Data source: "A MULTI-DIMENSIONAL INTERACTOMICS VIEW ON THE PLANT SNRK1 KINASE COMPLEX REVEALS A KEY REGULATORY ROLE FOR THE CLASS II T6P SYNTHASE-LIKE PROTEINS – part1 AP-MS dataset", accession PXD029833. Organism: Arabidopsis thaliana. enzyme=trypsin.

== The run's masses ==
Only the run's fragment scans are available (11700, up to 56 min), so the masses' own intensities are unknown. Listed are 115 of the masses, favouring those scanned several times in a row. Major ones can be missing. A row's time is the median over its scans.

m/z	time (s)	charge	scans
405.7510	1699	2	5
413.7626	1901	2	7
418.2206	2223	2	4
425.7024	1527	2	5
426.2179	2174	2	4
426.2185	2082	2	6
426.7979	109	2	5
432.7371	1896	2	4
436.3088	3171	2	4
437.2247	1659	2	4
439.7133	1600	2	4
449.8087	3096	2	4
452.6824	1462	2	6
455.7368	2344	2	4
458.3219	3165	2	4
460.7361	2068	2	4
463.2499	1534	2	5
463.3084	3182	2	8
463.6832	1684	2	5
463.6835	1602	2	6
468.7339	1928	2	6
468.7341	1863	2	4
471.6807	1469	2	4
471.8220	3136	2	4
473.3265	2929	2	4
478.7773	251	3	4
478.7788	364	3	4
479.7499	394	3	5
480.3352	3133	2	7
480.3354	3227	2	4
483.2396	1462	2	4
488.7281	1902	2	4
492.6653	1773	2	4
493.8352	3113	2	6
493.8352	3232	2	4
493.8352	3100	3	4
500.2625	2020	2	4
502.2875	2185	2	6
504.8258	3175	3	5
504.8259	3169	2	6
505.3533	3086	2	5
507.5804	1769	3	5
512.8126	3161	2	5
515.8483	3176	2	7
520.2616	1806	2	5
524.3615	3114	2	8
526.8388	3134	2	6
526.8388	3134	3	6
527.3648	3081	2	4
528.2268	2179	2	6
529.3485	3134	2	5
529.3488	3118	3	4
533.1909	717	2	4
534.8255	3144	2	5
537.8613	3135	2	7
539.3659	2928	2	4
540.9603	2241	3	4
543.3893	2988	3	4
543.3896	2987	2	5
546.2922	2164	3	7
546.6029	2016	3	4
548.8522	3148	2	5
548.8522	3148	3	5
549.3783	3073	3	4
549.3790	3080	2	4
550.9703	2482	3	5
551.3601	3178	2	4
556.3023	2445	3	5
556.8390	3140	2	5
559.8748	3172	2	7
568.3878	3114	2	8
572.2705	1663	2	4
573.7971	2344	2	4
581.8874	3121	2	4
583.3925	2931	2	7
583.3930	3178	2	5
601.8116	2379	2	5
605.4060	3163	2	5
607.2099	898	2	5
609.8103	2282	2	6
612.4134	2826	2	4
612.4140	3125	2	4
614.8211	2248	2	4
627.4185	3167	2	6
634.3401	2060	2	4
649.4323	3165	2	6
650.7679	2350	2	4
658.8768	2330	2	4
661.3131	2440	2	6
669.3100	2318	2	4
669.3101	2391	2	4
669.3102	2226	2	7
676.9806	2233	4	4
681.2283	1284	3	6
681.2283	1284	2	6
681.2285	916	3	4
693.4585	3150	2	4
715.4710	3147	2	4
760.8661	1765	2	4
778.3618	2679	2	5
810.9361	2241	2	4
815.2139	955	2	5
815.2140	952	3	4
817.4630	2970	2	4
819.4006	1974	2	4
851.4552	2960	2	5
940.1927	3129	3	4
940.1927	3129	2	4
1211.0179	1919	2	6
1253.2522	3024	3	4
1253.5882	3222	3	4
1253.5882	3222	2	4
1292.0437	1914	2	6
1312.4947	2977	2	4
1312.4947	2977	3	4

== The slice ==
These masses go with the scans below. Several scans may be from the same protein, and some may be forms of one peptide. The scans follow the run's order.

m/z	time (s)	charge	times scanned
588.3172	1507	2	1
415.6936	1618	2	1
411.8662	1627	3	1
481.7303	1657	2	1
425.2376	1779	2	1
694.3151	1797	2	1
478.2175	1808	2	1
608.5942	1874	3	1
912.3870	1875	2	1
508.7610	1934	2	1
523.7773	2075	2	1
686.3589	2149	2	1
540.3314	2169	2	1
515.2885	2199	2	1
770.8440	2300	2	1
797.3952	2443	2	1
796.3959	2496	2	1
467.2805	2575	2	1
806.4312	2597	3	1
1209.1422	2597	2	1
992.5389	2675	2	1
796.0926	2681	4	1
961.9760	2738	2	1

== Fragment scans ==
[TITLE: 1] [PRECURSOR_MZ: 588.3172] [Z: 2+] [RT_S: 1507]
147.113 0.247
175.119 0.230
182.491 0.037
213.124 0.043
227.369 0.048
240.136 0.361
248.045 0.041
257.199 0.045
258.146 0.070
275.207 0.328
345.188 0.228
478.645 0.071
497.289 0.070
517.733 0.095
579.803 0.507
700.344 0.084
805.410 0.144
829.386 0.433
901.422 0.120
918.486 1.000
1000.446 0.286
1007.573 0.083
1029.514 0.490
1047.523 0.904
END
Fragment ions:
ion	m/z
y1	147.113
y2	275.207
y7	805.410
y8	918.486
y9	1047.523
b2	258.146
b8	901.422
b9	1029.514
y2-H2O	257.199
b2-H2O	240.136
p-NH3 2+	579.803
Candidates:
1. KELENASEKK [98%]
Protein: Protein DSS1 HOMOLOG ON CHROMOSOME V (DSS1(V), Q9FL96)

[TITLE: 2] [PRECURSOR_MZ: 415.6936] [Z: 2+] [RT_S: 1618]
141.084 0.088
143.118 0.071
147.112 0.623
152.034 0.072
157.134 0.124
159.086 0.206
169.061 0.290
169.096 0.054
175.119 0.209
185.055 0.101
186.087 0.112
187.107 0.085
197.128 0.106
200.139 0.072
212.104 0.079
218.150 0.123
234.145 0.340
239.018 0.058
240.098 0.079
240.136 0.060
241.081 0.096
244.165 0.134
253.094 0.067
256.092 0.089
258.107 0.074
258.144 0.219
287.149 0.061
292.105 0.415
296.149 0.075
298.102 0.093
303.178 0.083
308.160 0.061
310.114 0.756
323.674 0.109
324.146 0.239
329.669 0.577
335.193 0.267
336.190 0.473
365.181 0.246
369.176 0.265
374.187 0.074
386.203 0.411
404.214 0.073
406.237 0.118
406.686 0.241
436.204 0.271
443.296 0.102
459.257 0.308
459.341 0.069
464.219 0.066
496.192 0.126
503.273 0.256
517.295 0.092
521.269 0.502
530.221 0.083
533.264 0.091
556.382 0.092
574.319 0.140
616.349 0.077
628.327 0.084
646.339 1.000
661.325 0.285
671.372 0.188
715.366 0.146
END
Fragment ions:
ion	m/z
y1	147.112
y2	234.145
y3	335.193
y4	521.269
y5 2+	329.669
b3	310.114
b4	496.192
b3-H2O	292.105
p-H2O 2+	406.686
Candidates:
1. GDHWTSK [95%]
Protein: Eukaryotic translation initiation factor 3 subunit G (AT9943_LOCUS10712, A0A7G2EKT1)

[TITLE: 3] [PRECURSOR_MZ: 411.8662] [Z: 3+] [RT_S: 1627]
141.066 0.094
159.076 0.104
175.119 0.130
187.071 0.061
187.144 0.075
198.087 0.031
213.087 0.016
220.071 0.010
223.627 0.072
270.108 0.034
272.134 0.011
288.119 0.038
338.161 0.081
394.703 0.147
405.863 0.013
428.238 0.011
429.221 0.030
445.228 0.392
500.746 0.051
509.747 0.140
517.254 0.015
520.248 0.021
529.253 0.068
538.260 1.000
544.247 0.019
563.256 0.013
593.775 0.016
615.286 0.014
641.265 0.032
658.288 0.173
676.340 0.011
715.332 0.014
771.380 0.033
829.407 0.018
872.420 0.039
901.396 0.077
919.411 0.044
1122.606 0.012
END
Fragment ions:
ion	m/z
y1	175.119
y3 2+	223.627
y5 2+	338.161
y6 2+	394.703
y7 2+	445.228
y8 2+	509.747
y9 2+	538.260
b2	159.076
y2-H2O	272.134
y3-H2O	428.238
y3-NH3	429.221
y4-NH3	544.247
y5-NH3	658.288
y6-NH3	771.380
y7-NH3	872.420
y8-H2O 2+	500.746
y9-H2O 2+	529.253
b2-H2O	141.066
b3-H2O	198.087
p-H2O 3+	405.863
int. GE	187.071
int. TGE-H2O	270.108
int. TGE	288.119
Candidates:
1. GTGETINDRDR [99%]
Protein: Chaperone protein dnaJ 2 (ATJ2, P42825) (or a close relative)

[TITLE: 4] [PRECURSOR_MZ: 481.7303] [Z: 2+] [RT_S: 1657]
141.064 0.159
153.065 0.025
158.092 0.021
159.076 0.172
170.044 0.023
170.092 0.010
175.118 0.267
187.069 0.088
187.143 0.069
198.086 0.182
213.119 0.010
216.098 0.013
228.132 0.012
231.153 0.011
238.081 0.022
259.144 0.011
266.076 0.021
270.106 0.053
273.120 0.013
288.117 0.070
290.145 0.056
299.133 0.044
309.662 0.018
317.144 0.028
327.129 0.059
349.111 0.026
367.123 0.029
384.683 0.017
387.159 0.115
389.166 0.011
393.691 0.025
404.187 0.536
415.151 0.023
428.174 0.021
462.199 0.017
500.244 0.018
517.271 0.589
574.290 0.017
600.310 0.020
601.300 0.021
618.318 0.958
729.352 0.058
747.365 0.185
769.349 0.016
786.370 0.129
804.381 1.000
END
Against scan 3, the neutral mass is about 271.13 Da lighter. The peaks in common include scan 3's b2 and y1. Moved by the same mass, divided by the ion's charge: scan 3's y7 2+ to 309.662 (y5 2+ here).
Fragment ions:
ion	m/z
y1	175.118
y2	290.145
y3	404.187
y4	517.271
y5	618.318
y5 2+	309.662
y6	747.365
y7	804.381
b2	159.076
b3	216.098
y1-NH3	158.092
y2-NH3	273.120
y3-NH3	387.159
y4-NH3	500.244
y5-H2O	600.310
y6-H2O	729.352
y7-H2O	786.370
y7-H2O 2+	393.691
b2-H2O	141.064
b3-H2O	198.086
b4-H2O	327.129
b5-H2O	428.174
int. GE	187.069
int. IN	228.132
int. TGE-H2O	270.106
int. TGE	288.117
int. TGET	389.166
Candidates:
1. GTGETINDR [99%]
Protein: Chaperone protein dnaJ 2 (ATJ2, P42825) (or a close relative)

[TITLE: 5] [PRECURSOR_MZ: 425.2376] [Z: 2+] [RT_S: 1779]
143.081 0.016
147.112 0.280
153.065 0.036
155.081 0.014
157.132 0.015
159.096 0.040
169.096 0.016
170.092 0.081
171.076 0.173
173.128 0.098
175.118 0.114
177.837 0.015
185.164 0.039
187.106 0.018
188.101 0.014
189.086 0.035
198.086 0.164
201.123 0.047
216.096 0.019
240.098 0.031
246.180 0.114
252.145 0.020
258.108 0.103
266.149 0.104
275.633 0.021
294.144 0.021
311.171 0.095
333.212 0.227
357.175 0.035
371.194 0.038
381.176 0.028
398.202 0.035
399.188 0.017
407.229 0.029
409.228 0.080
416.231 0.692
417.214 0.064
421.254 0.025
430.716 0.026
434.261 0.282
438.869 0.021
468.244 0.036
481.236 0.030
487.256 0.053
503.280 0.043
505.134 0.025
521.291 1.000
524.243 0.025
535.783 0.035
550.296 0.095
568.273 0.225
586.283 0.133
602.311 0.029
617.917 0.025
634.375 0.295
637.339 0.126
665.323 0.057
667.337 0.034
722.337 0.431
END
Fragment ions:
ion	m/z
y1	147.112
y2	246.180
y3	333.212
y4	434.261
y5	521.291
y6	634.375
b2	216.096
y5-H2O	503.280
y5-H2O 2+	252.145
b2-H2O	198.086
b3-H2O	311.171
b4-H2O	398.202
b4-NH3	399.188
b6-H2O	586.283
a2	188.101
p-H2O 2+	416.231
int. SV-H2O	169.096
int. ST-H2O	171.076
int. SL-CO	173.128
int. SV	187.106
int. ST	189.086
int. SL	201.123
Candidates:
1. QSLSTSVK [99%]
Protein: FCS-Like Zinc finger 2 (FLZ2, Q8VZM9)

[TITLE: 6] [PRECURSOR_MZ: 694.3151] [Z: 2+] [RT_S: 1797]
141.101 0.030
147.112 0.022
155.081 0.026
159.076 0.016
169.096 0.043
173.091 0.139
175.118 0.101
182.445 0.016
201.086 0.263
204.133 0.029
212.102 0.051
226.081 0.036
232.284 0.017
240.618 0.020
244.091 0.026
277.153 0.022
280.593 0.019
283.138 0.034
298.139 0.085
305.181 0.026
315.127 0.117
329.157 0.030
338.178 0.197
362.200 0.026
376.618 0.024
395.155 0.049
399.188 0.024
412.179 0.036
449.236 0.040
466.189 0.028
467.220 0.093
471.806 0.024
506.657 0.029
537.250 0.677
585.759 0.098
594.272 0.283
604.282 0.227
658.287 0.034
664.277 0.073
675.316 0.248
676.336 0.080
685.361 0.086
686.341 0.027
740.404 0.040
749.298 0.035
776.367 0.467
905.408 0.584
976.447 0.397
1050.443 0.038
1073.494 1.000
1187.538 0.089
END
Fragment ions:
ion	m/z
y1	175.118
y2	338.178
y3	467.220
y4	604.282
y5	675.316
y6	776.367
y7	905.408
y8	976.447
y9	1073.494
y9 2+	537.250
y10	1187.538
y10 2+	594.272
b2	201.086
b3	315.127
b4	412.179
b10	1050.443
y5-NH3	658.287
y10-NH3 2+	585.759
b4-NH3	395.155
b5-NH3	466.189
a2	173.091
int. PA-CO	141.101
int. PA	169.096
int. NP	212.102
int. EN-H2O	226.081
int. EN	244.091
int. NPA	283.138
int. PAE	298.139
int. PAET	399.188
Candidates:
1. AENPAETAHEYR [99%]
Protein: Uridine 5'-monophosphate synthase (PYRE-F, Q42586)
Likely also present: GRDVIAQAQSGTGK, 2+, precursor 694.37. Ions: y1 147.112, y2 204.133, y3 305.181, b3 329.157, y4 362.200, b7 740.404

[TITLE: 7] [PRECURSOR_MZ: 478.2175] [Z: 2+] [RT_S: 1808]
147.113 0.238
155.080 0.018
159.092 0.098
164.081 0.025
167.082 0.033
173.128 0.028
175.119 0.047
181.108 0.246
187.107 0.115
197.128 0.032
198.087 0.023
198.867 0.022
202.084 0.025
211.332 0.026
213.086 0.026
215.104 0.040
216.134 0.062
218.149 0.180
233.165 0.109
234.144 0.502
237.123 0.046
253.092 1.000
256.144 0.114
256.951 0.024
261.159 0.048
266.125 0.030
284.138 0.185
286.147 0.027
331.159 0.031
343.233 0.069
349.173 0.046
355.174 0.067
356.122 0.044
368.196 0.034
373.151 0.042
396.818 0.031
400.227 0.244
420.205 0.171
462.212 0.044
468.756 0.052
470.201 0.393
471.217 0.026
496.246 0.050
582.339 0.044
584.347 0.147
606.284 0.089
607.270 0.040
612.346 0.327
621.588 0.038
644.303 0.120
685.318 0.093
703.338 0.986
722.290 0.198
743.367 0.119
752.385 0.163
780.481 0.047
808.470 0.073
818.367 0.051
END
Fragment ions:
ion	m/z
y1	147.113
y2	234.144
y3	349.173
y4	420.205
y5	606.284
y6	703.338
y7	818.367
b2	253.092
b5	607.270
b6	722.290
y2-H2O	216.134
y3-H2O	331.159
y6-H2O	685.318
int. DP	213.086
int. PW-CO	256.144
int. PW	284.138
int. PWA	355.174
int. WAD	373.151
int. DPWA	470.201
Imm-W	159.092
Candidates:
1. HDPWADSK [99%]
Protein: EMB2765 (AXX17_At2g35650, A0A178VV92)

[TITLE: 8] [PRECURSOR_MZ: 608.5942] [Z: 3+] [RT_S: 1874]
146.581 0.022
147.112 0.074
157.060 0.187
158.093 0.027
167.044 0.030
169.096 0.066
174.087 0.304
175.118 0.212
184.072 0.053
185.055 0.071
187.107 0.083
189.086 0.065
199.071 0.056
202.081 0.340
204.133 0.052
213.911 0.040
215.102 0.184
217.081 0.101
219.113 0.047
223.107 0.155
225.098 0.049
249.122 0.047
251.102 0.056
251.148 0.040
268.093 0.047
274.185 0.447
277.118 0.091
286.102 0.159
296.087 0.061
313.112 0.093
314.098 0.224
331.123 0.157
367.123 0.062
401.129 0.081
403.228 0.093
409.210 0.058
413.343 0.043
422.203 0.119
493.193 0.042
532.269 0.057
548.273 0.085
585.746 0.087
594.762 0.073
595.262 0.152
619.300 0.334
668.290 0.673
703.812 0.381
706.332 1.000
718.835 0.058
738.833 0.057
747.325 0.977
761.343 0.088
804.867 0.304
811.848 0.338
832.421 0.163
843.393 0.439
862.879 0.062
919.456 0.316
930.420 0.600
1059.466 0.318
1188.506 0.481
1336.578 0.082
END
Fragment ions:
ion	m/z
y1	175.118
y2	274.185
y3	403.228
y4	532.269
y5	619.300
y6	706.332
y7	843.393
y7 2+	422.203
y8	930.420
y9	1059.466
y10	1188.506
y10 2+	594.762
y11 2+	668.290
y12 2+	703.812
y13 2+	747.325
y14 2+	811.848
b2	202.081
b3	331.123
y1-NH3	158.093
y10-H2O 2+	585.746
b2-H2O	184.072
b2-NH3	185.055
b3-H2O	313.112
b3-NH3	314.098
b4-NH3	401.129
a2	174.087
int. SE-CO	189.086
int. SE-H2O	199.071
int. SE	217.081
int. AF	219.113
int. SH	225.098
int. FE-CO	249.122
int. FE	277.118
int. FEES	493.193
Candidates:
1. NSESAFEESHSSEEVR [99%]
Protein: GBF-interacting protein 1 N-terminal domain-containing protein (Q9LVK1)

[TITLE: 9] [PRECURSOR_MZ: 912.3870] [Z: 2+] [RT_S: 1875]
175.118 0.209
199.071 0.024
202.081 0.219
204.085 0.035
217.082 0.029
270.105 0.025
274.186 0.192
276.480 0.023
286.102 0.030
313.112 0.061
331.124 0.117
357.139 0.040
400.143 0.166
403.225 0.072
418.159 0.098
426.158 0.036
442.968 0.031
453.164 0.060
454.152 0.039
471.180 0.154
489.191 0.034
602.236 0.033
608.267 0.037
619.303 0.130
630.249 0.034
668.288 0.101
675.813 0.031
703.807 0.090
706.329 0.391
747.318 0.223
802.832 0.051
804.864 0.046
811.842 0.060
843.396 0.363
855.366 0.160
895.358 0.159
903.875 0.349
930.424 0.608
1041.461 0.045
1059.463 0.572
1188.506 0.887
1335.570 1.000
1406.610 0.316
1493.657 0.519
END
Same neutral mass as scan 8, at another charge and at about the same time. Recurring here: scan 8's y7, y8, y9, y10, y11 2+, y12 2+, y13 2+ and y14 2+.
Fragment ions:
ion	m/z
y1	175.118
y2	274.186
y3	403.225
y5	619.303
y6	706.329
y7	843.396
y8	930.424
y9	1059.463
y10	1188.506
y11	1335.570
y11 2+	668.288
y12	1406.610
y12 2+	703.807
y13	1493.657
y13 2+	747.318
y14 2+	811.842
y15 2+	855.366
b2	202.081
b3	331.124
b4	418.159
b5	489.191
y9-H2O	1041.461
y14-H2O 2+	802.832
b3-H2O	313.112
b4-H2O	400.143
b5-H2O	471.180
p-NH3 2+	903.875
int. SE-H2O	199.071
int. SE	217.082
Candidates:
1. NSESAFEESHSSEEVR [99%]
Protein: GBF-interacting protein 1 N-terminal domain-containing protein (Q9LVK1)

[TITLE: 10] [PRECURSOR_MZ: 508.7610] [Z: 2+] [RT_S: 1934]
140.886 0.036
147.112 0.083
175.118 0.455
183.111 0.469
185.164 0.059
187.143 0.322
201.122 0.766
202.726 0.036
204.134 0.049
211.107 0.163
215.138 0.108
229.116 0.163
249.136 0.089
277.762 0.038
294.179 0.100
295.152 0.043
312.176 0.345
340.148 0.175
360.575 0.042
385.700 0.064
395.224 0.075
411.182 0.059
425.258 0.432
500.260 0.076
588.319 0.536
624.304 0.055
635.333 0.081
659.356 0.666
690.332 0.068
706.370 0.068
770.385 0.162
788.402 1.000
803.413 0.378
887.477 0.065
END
Fragment ions:
ion	m/z
y1	175.118
y2	312.176
y3	425.258
y4	588.319
y5	659.356
y6	788.402
y7	887.477
b2	229.116
y2-NH3	295.152
y6-H2O	770.385
y6-H2O 2+	385.700
b2-H2O	211.107
b3-H2O	340.148
b4-H2O	411.182
a2	201.122
Candidates:
1. EVEAYIHR [99%]
Protein: DEAD-box ATP-dependent RNA helicase 7 (RH7, Q39189)

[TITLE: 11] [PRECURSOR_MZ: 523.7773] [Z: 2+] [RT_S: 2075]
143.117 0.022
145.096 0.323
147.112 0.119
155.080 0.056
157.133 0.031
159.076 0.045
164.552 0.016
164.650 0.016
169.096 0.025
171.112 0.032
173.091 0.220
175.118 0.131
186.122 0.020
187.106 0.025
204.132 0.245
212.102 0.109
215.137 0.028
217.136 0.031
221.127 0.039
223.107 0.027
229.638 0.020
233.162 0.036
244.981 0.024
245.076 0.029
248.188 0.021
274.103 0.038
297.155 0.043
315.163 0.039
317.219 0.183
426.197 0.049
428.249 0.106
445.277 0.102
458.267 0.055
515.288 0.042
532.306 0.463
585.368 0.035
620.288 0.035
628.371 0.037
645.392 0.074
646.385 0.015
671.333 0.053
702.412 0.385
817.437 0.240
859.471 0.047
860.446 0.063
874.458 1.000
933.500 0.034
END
Fragment ions:
ion	m/z
y1	147.112
y2	204.132
y3	317.219
y4	445.277
y5	532.306
y6	645.392
y7	702.412
y8	817.437
y9	874.458
b2	173.091
y2-H2O	186.122
y2-NH3	187.106
y4-NH3	428.249
b2-H2O	155.080
b3-H2O	212.102
a2	145.096
int. GL-CO	143.117
int. TG	159.076
int. GL	171.112
int. TGD	274.103
Candidates:
1. ATGDGLSQLGK [99%]
Protein: Eukaryotic translation initiation factor 3 subunit G (AT9943_LOCUS10712, A0A7G2EKT1)

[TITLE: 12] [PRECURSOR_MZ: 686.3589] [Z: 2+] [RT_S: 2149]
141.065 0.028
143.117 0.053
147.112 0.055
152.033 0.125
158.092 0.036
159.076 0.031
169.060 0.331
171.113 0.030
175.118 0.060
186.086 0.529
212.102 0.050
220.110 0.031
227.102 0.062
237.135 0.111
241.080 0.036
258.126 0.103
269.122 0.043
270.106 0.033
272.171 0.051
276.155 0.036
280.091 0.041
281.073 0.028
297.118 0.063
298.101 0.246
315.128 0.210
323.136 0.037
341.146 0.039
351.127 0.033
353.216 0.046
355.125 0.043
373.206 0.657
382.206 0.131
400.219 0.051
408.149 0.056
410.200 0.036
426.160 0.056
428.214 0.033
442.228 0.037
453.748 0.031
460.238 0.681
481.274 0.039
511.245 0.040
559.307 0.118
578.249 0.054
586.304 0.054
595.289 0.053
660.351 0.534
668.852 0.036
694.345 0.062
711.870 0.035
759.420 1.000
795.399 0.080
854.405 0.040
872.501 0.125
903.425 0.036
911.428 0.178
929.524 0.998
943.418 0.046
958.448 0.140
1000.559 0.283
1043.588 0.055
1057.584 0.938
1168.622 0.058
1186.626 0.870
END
Fragment ions:
ion	m/z
y1	147.112
y2	276.155
y3	373.206
y4	460.238
y5	559.307
y6	660.351
y7	759.420
y8	872.501
y9	929.524
y10	1000.559
y11	1057.584
y12	1186.626
b2	186.086
b3	315.128
y4-H2O	442.228
y12-H2O	1168.622
b2-NH3	169.060
b3-H2O	297.118
b3-NH3	298.101
b4-NH3	355.125
b5-NH3	426.160
b8-H2O	694.345
b9-H2O	795.399
a2	158.092
int. GI-CO	143.117
int. GI	171.113
int. PE	227.102
Candidates:
1. GQEGAGIVTVSPEK [99%]
Protein: Amidophosphoribosyltransferase 1, chloroplastic (ASE1, Q9SI61)

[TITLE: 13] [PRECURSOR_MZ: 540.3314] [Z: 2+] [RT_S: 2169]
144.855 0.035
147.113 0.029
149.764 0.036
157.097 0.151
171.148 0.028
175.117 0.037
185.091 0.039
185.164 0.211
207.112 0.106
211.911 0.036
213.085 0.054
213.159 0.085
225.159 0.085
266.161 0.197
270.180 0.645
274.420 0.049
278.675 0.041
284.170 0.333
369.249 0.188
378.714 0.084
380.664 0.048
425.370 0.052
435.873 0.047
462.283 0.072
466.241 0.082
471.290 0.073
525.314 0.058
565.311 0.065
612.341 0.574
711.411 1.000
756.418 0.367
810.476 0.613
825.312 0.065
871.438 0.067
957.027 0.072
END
Fragment ions:
ion	m/z
y1	147.113
y2	284.170
y5	525.314
y6	612.341
y7	711.411
y8	810.476
y9 2+	462.283
b2	157.097
b3	270.180
b4	369.249
y2-H2O	266.161
int. VL-CO	185.164
int. VL	213.159
Candidates:
1. GVLVVSAAVHK [99%]
Protein: Spliceosome-associated protein 130 A (SAP130A, P0DKL4)

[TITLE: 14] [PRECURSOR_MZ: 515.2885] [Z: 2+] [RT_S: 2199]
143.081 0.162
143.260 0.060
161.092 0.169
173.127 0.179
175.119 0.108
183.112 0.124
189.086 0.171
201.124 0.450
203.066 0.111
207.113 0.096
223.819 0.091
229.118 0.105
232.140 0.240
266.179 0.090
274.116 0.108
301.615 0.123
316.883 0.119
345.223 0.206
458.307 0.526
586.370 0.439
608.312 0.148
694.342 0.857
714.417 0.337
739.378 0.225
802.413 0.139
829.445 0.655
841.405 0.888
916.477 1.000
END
Fragment ions:
ion	m/z
y1	175.119
y2	232.140
y3	345.223
y4	458.307
y5	586.370
y6	714.417
y7	829.445
y8	916.477
b2	201.124
b2-H2O	183.112
a2	173.127
int. SD	203.066
Candidates:
1. LSDQQILGR [99%]
Protein: Replication factor C subunit 2 (RFC2, Q9CAM7)

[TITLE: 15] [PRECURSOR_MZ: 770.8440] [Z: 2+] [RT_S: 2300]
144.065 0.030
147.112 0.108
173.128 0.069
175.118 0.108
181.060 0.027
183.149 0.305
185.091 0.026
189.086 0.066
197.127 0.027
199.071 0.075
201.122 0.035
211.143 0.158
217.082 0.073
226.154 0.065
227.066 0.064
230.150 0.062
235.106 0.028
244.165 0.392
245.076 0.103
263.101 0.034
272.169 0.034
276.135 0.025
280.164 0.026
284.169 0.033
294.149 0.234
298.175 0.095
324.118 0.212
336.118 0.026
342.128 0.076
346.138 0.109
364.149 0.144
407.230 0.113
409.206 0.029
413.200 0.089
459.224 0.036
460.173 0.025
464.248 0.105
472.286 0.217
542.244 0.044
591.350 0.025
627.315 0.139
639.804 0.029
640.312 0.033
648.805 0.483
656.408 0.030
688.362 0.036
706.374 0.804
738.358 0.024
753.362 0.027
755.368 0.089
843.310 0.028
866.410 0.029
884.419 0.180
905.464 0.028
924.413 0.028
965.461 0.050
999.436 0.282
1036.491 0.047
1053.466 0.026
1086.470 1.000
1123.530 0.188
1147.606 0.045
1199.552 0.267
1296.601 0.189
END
Fragment ions:
ion	m/z
y1	147.112
y2	244.165
y3	407.230
y4	464.248
y5	627.315
y6	755.368
y7	884.419
y8	999.436
y9	1086.470
y10	1199.552
y11	1296.601
y11 2+	648.805
b2	245.076
b3	342.128
b5	542.244
y2-H2O	226.154
y7-H2O	866.410
y11-H2O 2+	639.804
b2-H2O	227.066
b3-H2O	324.118
a2	217.082
int. LS-CO	173.128
int. PL-CO	183.149
int. LS	201.122
int. PL	211.143
int. PLS-H2O	280.164
int. PLS	298.175
int. DPLS	413.200
Candidates:
1. EDPLSDEQYGYPK [99%]
Protein: Spliceosome-associated protein 130 A (SAP130A, P0DKL4)

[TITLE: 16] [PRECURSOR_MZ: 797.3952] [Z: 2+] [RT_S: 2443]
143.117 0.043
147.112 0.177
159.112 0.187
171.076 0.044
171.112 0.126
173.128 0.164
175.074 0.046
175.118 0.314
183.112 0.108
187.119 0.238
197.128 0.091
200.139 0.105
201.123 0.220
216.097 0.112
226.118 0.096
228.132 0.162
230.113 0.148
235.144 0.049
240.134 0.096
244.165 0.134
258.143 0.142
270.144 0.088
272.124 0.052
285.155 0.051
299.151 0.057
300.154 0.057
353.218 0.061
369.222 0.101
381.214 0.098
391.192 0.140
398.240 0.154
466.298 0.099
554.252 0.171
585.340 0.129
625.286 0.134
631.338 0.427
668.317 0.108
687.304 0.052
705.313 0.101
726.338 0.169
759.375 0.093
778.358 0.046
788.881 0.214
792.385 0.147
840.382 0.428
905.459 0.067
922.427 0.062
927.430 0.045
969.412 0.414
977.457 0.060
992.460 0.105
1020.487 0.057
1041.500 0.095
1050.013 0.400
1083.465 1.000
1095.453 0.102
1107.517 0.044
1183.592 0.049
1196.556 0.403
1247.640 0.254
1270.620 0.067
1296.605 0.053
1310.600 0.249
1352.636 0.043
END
Fragment ions:
ion	m/z
y1	175.118
y3	391.192
y4	554.252
y5	625.286
y6	726.338
y7	840.382
y8	969.412
y9	1083.465
y10	1196.556
y11	1310.600
b2	171.112
b4	398.240
b4-NH3	381.214
a2	143.117
p-NH3 2+	788.881
int. LN-CO	200.139
int. NT	216.097
int. LN	228.132
int. GLN	285.155
Candidates:
1. LGLNLNENTAYTDR [99%]
Protein: EMB2765 (AXX17_At2g35650, A0A178VV92)

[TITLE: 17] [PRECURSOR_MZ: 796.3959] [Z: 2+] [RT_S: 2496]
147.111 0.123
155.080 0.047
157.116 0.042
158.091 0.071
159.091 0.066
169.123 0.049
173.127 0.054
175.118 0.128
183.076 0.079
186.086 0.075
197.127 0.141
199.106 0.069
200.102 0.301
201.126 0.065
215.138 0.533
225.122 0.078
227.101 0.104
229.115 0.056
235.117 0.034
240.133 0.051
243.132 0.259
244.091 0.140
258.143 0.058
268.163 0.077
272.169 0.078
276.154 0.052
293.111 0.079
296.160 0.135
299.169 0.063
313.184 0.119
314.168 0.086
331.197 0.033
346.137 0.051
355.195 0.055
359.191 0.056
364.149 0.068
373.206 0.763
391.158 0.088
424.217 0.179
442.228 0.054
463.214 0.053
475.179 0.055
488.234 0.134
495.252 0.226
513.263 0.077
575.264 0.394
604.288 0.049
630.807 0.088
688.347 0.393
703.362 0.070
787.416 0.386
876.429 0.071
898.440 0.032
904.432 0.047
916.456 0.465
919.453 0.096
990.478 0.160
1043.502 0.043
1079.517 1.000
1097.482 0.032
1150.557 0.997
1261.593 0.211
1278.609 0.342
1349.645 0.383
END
Fragment ions:
ion	m/z
y1	147.111
y2	276.154
y3	373.206
y4	488.234
y5	575.264
y6	688.347
y7	787.416
y8	916.456
y9	1079.517
y10	1150.557
y11	1278.609
y12	1349.645
b2	243.132
b3	314.168
b4	442.228
b5	513.263
b8	904.432
y2-H2O	258.143
y3-H2O	355.195
y8-H2O	898.440
y11-NH3	1261.593
y11-H2O 2+	630.807
b2-H2O	225.122
b3-H2O	296.160
b4-H2O	424.217
b5-H2O	495.252
a2	215.138
int. PE-CO	199.106
int. AQ	200.102
int. PE	227.101
int. EV	229.115
int. YE	293.111
int. LAQ	313.184
int. AYE-H2O	346.137
int. AYE	364.149
int. AYEV	463.214
Candidates:
1. ELAQAYEVLSDPEK [99%]
Protein: Chaperone protein dnaJ 2 (ATJ2, P42825) (or a close relative)

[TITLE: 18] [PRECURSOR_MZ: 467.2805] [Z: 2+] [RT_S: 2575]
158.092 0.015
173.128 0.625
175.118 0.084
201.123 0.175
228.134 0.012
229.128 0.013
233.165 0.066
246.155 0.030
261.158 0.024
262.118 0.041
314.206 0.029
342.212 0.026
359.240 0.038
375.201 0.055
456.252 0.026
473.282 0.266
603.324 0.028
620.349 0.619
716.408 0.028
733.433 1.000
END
Fragment ions:
ion	m/z
y1	175.118
y2	246.155
y3	359.240
y4	473.282
y5	620.349
y6	733.433
b2	201.123
b3	314.206
y1-NH3	158.092
y2-NH3	229.128
y3-NH3	342.212
y4-NH3	456.252
y5-NH3	603.324
y6-NH3	716.408
a2	173.128
int. NL	228.134
int. LF-CO	233.165
int. LF	261.158
int. FN	262.118
int. LFN	375.201
Candidates:
1. SILFNLAR [99%]
Protein: Probable desiccation-related protein LEA14 (LEA14, O03983)

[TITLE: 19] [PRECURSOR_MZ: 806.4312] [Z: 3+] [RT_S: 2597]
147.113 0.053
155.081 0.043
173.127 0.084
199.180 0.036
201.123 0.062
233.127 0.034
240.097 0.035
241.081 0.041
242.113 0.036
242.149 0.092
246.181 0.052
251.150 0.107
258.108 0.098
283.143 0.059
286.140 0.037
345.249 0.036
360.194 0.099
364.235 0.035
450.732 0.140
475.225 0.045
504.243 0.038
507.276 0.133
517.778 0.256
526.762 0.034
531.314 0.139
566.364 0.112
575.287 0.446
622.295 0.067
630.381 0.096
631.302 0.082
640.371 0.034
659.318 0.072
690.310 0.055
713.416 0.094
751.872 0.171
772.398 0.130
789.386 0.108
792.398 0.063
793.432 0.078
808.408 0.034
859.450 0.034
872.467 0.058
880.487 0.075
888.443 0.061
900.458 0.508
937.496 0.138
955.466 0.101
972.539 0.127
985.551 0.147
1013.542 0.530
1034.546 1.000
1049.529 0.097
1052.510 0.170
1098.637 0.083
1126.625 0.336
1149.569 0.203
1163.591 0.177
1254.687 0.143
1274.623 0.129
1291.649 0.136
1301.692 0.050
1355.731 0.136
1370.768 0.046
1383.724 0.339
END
Fragment ions:
ion	m/z
y1	147.113
y2	246.181
y3	345.249
y3 2+	173.127
y5	531.314
y6	630.381
y9	937.496
y10	1034.546
y10 2+	517.778
y11	1163.591
y12	1291.649
b3 2+	201.123
b5	659.318
b6	772.398
b7	900.458
b7 2+	450.732
b8	1013.542
b8 2+	507.276
b9	1126.625
b10	1254.687
b11	1383.724
y12-NH3	1274.623
a7	872.467
a8	985.551
a9	1098.637
a11	1355.731
int. PG	155.081
int. QE-H2O	240.097
int. PGS	242.113
int. LQ	242.149
int. QE	258.108
int. VGE	286.140
int. PGSYV	504.243
Candidates:
1. MLREELQLLQEPGSYVGEVVK [99%]
Protein: 26S proteasome regulatory subunit 8 homolog A (RPT6A, Q9C5U3) (or a close relative)

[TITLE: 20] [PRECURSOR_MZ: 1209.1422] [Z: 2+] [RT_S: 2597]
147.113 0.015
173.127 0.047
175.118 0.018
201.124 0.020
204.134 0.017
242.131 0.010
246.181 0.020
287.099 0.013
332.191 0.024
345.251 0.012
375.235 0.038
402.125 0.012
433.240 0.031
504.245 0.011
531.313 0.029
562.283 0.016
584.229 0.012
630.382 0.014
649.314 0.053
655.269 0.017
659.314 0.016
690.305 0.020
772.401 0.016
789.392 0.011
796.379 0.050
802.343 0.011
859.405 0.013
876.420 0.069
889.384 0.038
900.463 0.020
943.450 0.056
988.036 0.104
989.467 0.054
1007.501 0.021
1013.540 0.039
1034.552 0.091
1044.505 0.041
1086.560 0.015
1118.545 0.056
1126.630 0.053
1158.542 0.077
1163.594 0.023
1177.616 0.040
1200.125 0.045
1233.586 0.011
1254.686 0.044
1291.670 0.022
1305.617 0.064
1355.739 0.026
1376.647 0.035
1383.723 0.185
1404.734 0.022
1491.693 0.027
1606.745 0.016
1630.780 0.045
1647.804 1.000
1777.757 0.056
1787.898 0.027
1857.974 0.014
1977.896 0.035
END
Same neutral mass as scan 19, in a different charge state and at about the same time. Shared peaks include that scan's b11, y1, y2, y3, y5, y6, y10 and y11.
Fragment ions:
ion	m/z
y1	147.113
y2	246.181
y3	345.251
y5	531.313
y6	630.382
y10	1034.552
y11	1163.594
y13	1404.734
b5	659.314
b6	772.401
b7	900.463
b8	1013.540
b9	1126.630
b10	1254.686
b11	1383.723
b15	1787.898
b19 2+	1086.560
a11	1355.739
p-H2O 2+	1200.125
int. PGSYV	504.245
Candidates:
1. MLREELQLLQEPGSYVGEVVK [99%]
Protein: 26S proteasome regulatory subunit 8 homolog A (RPT6A, Q9C5U3) (or a close relative)

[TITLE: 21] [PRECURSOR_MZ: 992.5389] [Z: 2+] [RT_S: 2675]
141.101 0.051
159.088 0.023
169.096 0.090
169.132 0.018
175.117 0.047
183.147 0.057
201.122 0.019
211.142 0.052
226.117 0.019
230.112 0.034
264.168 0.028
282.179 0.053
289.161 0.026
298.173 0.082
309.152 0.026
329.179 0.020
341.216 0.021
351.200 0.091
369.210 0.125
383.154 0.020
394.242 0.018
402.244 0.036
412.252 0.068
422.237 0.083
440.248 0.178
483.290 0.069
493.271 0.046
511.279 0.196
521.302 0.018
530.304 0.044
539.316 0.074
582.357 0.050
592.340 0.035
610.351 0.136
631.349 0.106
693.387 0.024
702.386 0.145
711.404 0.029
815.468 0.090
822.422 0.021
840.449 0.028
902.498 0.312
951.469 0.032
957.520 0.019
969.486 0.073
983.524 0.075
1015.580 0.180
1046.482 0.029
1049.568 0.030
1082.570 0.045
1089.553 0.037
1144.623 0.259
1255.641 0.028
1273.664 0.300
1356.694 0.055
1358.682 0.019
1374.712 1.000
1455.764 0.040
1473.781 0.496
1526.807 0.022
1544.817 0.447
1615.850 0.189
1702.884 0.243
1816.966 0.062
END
Fragment ions:
ion	m/z
y1	175.117
y2	289.161
y3	402.244
y4	530.304
y5	631.349
y6	702.386
y7	815.468
y8	902.498
y9	1015.580
y10	1144.623
y11	1273.664
y12	1374.712
y13	1473.781
y14	1544.817
y15	1615.850
y16	1702.884
b2	169.096
b3	282.179
b4	369.210
b5	440.248
b6	511.279
b7	610.351
b8	711.404
b9	840.449
b10	969.486
b11	1082.570
y11-H2O	1255.641
y12-H2O	1356.694
y13-H2O	1455.764
y14-H2O	1526.807
b3-H2O	264.168
b4-H2O	351.200
b5-H2O	422.237
b6-H2O	493.271
b7-H2O	592.340
b8-H2O	693.387
b9-H2O	822.422
b10-H2O	951.469
a2	141.101
a4	341.216
a5	412.252
a6	483.290
a7	582.357
p-H2O 2+	983.524
int. PL-CO	183.147
int. LS	201.122
int. PL	211.142
int. TQ	230.112
int. PLS	298.173
int. SAAV	329.179
int. PLSAAV	539.316
Candidates:
1. APLSAAVTEEISLATQLNR [99%]
Protein: hypothetical protein (At1g27090, A0A178W3A8)

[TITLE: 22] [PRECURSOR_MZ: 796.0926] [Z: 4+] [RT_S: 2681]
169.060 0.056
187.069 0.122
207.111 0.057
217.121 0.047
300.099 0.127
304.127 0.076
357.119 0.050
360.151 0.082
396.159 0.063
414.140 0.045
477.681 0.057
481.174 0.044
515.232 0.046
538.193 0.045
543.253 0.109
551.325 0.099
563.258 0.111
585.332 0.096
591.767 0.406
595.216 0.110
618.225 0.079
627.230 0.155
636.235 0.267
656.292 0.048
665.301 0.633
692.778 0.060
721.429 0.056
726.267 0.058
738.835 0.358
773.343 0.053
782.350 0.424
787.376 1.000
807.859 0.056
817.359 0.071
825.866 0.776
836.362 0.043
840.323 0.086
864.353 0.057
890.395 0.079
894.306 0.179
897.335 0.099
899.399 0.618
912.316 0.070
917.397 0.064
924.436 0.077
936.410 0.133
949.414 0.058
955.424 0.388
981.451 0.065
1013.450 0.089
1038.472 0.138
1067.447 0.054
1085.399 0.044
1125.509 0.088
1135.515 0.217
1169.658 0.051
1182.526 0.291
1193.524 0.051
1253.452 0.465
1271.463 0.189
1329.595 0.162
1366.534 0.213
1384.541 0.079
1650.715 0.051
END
Fragment ions:
ion	m/z
y5	543.253
y7	787.376
y8	924.436
y9	981.451
y10	1038.472
y11	1125.509
y11 2+	563.258
y12	1182.526
y12 2+	591.767
y13	1329.595
y13 2+	665.301
y14 2+	738.835
y15 2+	782.350
y16	1650.715
y16 2+	825.866
y17 2+	899.399
y19 2+	1013.450
y21 2+	1135.515
y27 3+	917.397
y28 3+	936.410
y29 3+	955.424
b2	187.069
b11	912.316
b14	1271.463
b14 2+	636.235
b15	1384.541
b15 2+	692.778
y13-H2O 2+	656.292
y15-H2O 2+	773.343
y16-NH3 2+	817.359
y17-H2O 2+	890.395
b2-H2O	169.060
b3-H2O	300.099
b4-H2O	357.119
b5-H2O	414.140
b11-H2O	894.306
b14-H2O	1253.452
b14-H2O 2+	627.230
b15-H2O	1366.534
int. DPF	360.151
Candidates:
1. EGMGGGGGGHDPFDIFSSFFGSGGHPFGSHSR [99%]
Protein: Chaperone protein dnaJ 2 (ATJ2, P42825)

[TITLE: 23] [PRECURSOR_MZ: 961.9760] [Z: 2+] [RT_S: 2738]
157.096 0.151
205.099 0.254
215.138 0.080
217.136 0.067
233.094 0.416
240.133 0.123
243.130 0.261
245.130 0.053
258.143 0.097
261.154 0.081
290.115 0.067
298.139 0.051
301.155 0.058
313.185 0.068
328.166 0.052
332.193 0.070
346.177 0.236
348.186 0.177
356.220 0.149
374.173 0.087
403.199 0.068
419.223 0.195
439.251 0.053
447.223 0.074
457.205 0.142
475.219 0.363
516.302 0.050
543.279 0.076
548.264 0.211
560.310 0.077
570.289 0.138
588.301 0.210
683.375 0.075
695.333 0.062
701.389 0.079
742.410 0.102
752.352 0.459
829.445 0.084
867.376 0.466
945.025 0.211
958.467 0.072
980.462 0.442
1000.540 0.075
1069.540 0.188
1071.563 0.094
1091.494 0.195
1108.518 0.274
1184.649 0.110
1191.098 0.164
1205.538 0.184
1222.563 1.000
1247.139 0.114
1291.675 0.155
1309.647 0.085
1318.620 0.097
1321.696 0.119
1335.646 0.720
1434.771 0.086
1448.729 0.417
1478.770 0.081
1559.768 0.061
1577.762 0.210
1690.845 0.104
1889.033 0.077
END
Fragment ions:
ion	m/z
y2	261.154
y3	348.186
y4	419.223
y5	548.264
y6	695.333
y7	752.352
y8	867.376
y9	980.462
y10	1108.518
y11	1222.563
y12	1335.646
y13	1448.729
y14	1577.762
y15	1690.845
b2	233.094
b3	346.177
b4	475.219
b5	588.301
b6	701.389
y10-NH3	1091.494
y11-NH3	1205.538
y12-NH3	1318.620
y14-H2O	1559.768
b3-H2O	328.166
b4-H2O	457.205
b5-H2O	570.289
b6-H2O	683.375
a2	205.099
a4	447.223
a5	560.310
int. LE-CO	215.138
int. ML-CO	217.136
int. LE	243.130
int. ML	245.130
int. MLE	374.173
Candidates:
1. TMLELLNQLDGFEASNK [99%]
Protein: 26S proteasome regulatory subunit 8 homolog A (RPT6A, Q9C5U3) (or a close relative)

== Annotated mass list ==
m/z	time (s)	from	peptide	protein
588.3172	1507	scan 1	KELENASEKK	DSS1(V)
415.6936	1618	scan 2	GDHWTSK	Eukaryotic translation initiation factor 3 subunit G (A0A7G2EKT1)
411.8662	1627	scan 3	GTGETINDRDR	ATJ2 (or a close relative)
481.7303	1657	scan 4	GTGETINDR	ATJ2 (or a close relative)
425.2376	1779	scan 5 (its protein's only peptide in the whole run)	QSLSTSVK	FLZ2 (rests on one peptide)
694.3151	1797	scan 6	AENPAETAHEYR	PYRE-F
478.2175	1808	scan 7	HDPWADSK	EMB2765 (A0A178VV92)
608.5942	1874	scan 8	NSESAFEESHSSEEVR	GBF-interacting protein 1 N-terminal domain-containing protein (Q9LVK1)
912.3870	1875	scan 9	NSESAFEESHSSEEVR	GBF-interacting protein 1 N-terminal domain-containing protein (Q9LVK1)
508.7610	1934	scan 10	EVEAYIHR	RH7
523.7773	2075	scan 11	ATGDGLSQLGK	Eukaryotic translation initiation factor 3 subunit G (A0A7G2EKT1)
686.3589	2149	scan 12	GQEGAGIVTVSPEK	ASE1
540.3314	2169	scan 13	GVLVVSAAVHK	SAP130A
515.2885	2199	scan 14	LSDQQILGR	RFC2
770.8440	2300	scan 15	EDPLSDEQYGYPK	SAP130A
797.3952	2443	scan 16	LGLNLNENTAYTDR	EMB2765 (A0A178VV92)
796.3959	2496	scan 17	ELAQAYEVLSDPEK	ATJ2 (or a close relative)
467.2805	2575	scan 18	SILFNLAR	LEA14
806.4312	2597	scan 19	MLREELQLLQEPGSYVGEVVK	RPT6A (or a close relative)
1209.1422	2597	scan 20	MLREELQLLQEPGSYVGEVVK	RPT6A (or a close relative)
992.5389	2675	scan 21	APLSAAVTEEISLATQLNR	hypothetical protein (A0A178W3A8)
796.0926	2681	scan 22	EGMGGGGGGHDPFDIFSSFFGSGGHPFGSHSR	ATJ2
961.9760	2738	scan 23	TMLELLNQLDGFEASNK	RPT6A (or a close relative)

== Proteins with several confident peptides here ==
- Scans 2 and 11: 2 peptides of Eukaryotic translation initiation factor 3 subunit G (AT9943_LOCUS10712, A0A7G2EKT1). These scans cover residues 366-376 and 391-397 of its 539 residues.
- Scans 3, 4, 17 and 22: 4 peptides of Chaperone protein dnaJ 2 (ATJ2, P42825). These scans cover residues 54-67, 81-112 and 197-207 of its 419 residues. 3 of the peptides could also come from a close relative.
- Scans 7 and 16: 2 peptides of EMB2765 (AXX17_At2g35650, A0A178VV92). These scans cover residues 438-445 and 1391-1404 of its 1509 residues.
- Scans 13 and 15: 2 peptides of Spliceosome-associated protein 130 A (SAP130A, P0DKL4). These scans cover residues 280-290 and 841-853 of its 1214 residues.
- Scans 19, 20 and 23: 2 peptides of 26S proteasome regulatory subunit 8 homolog A (RPT6A, Q9C5U3). These scans cover residues 70-90 and 285-301 of its 419 residues. Each could also come from a close relative.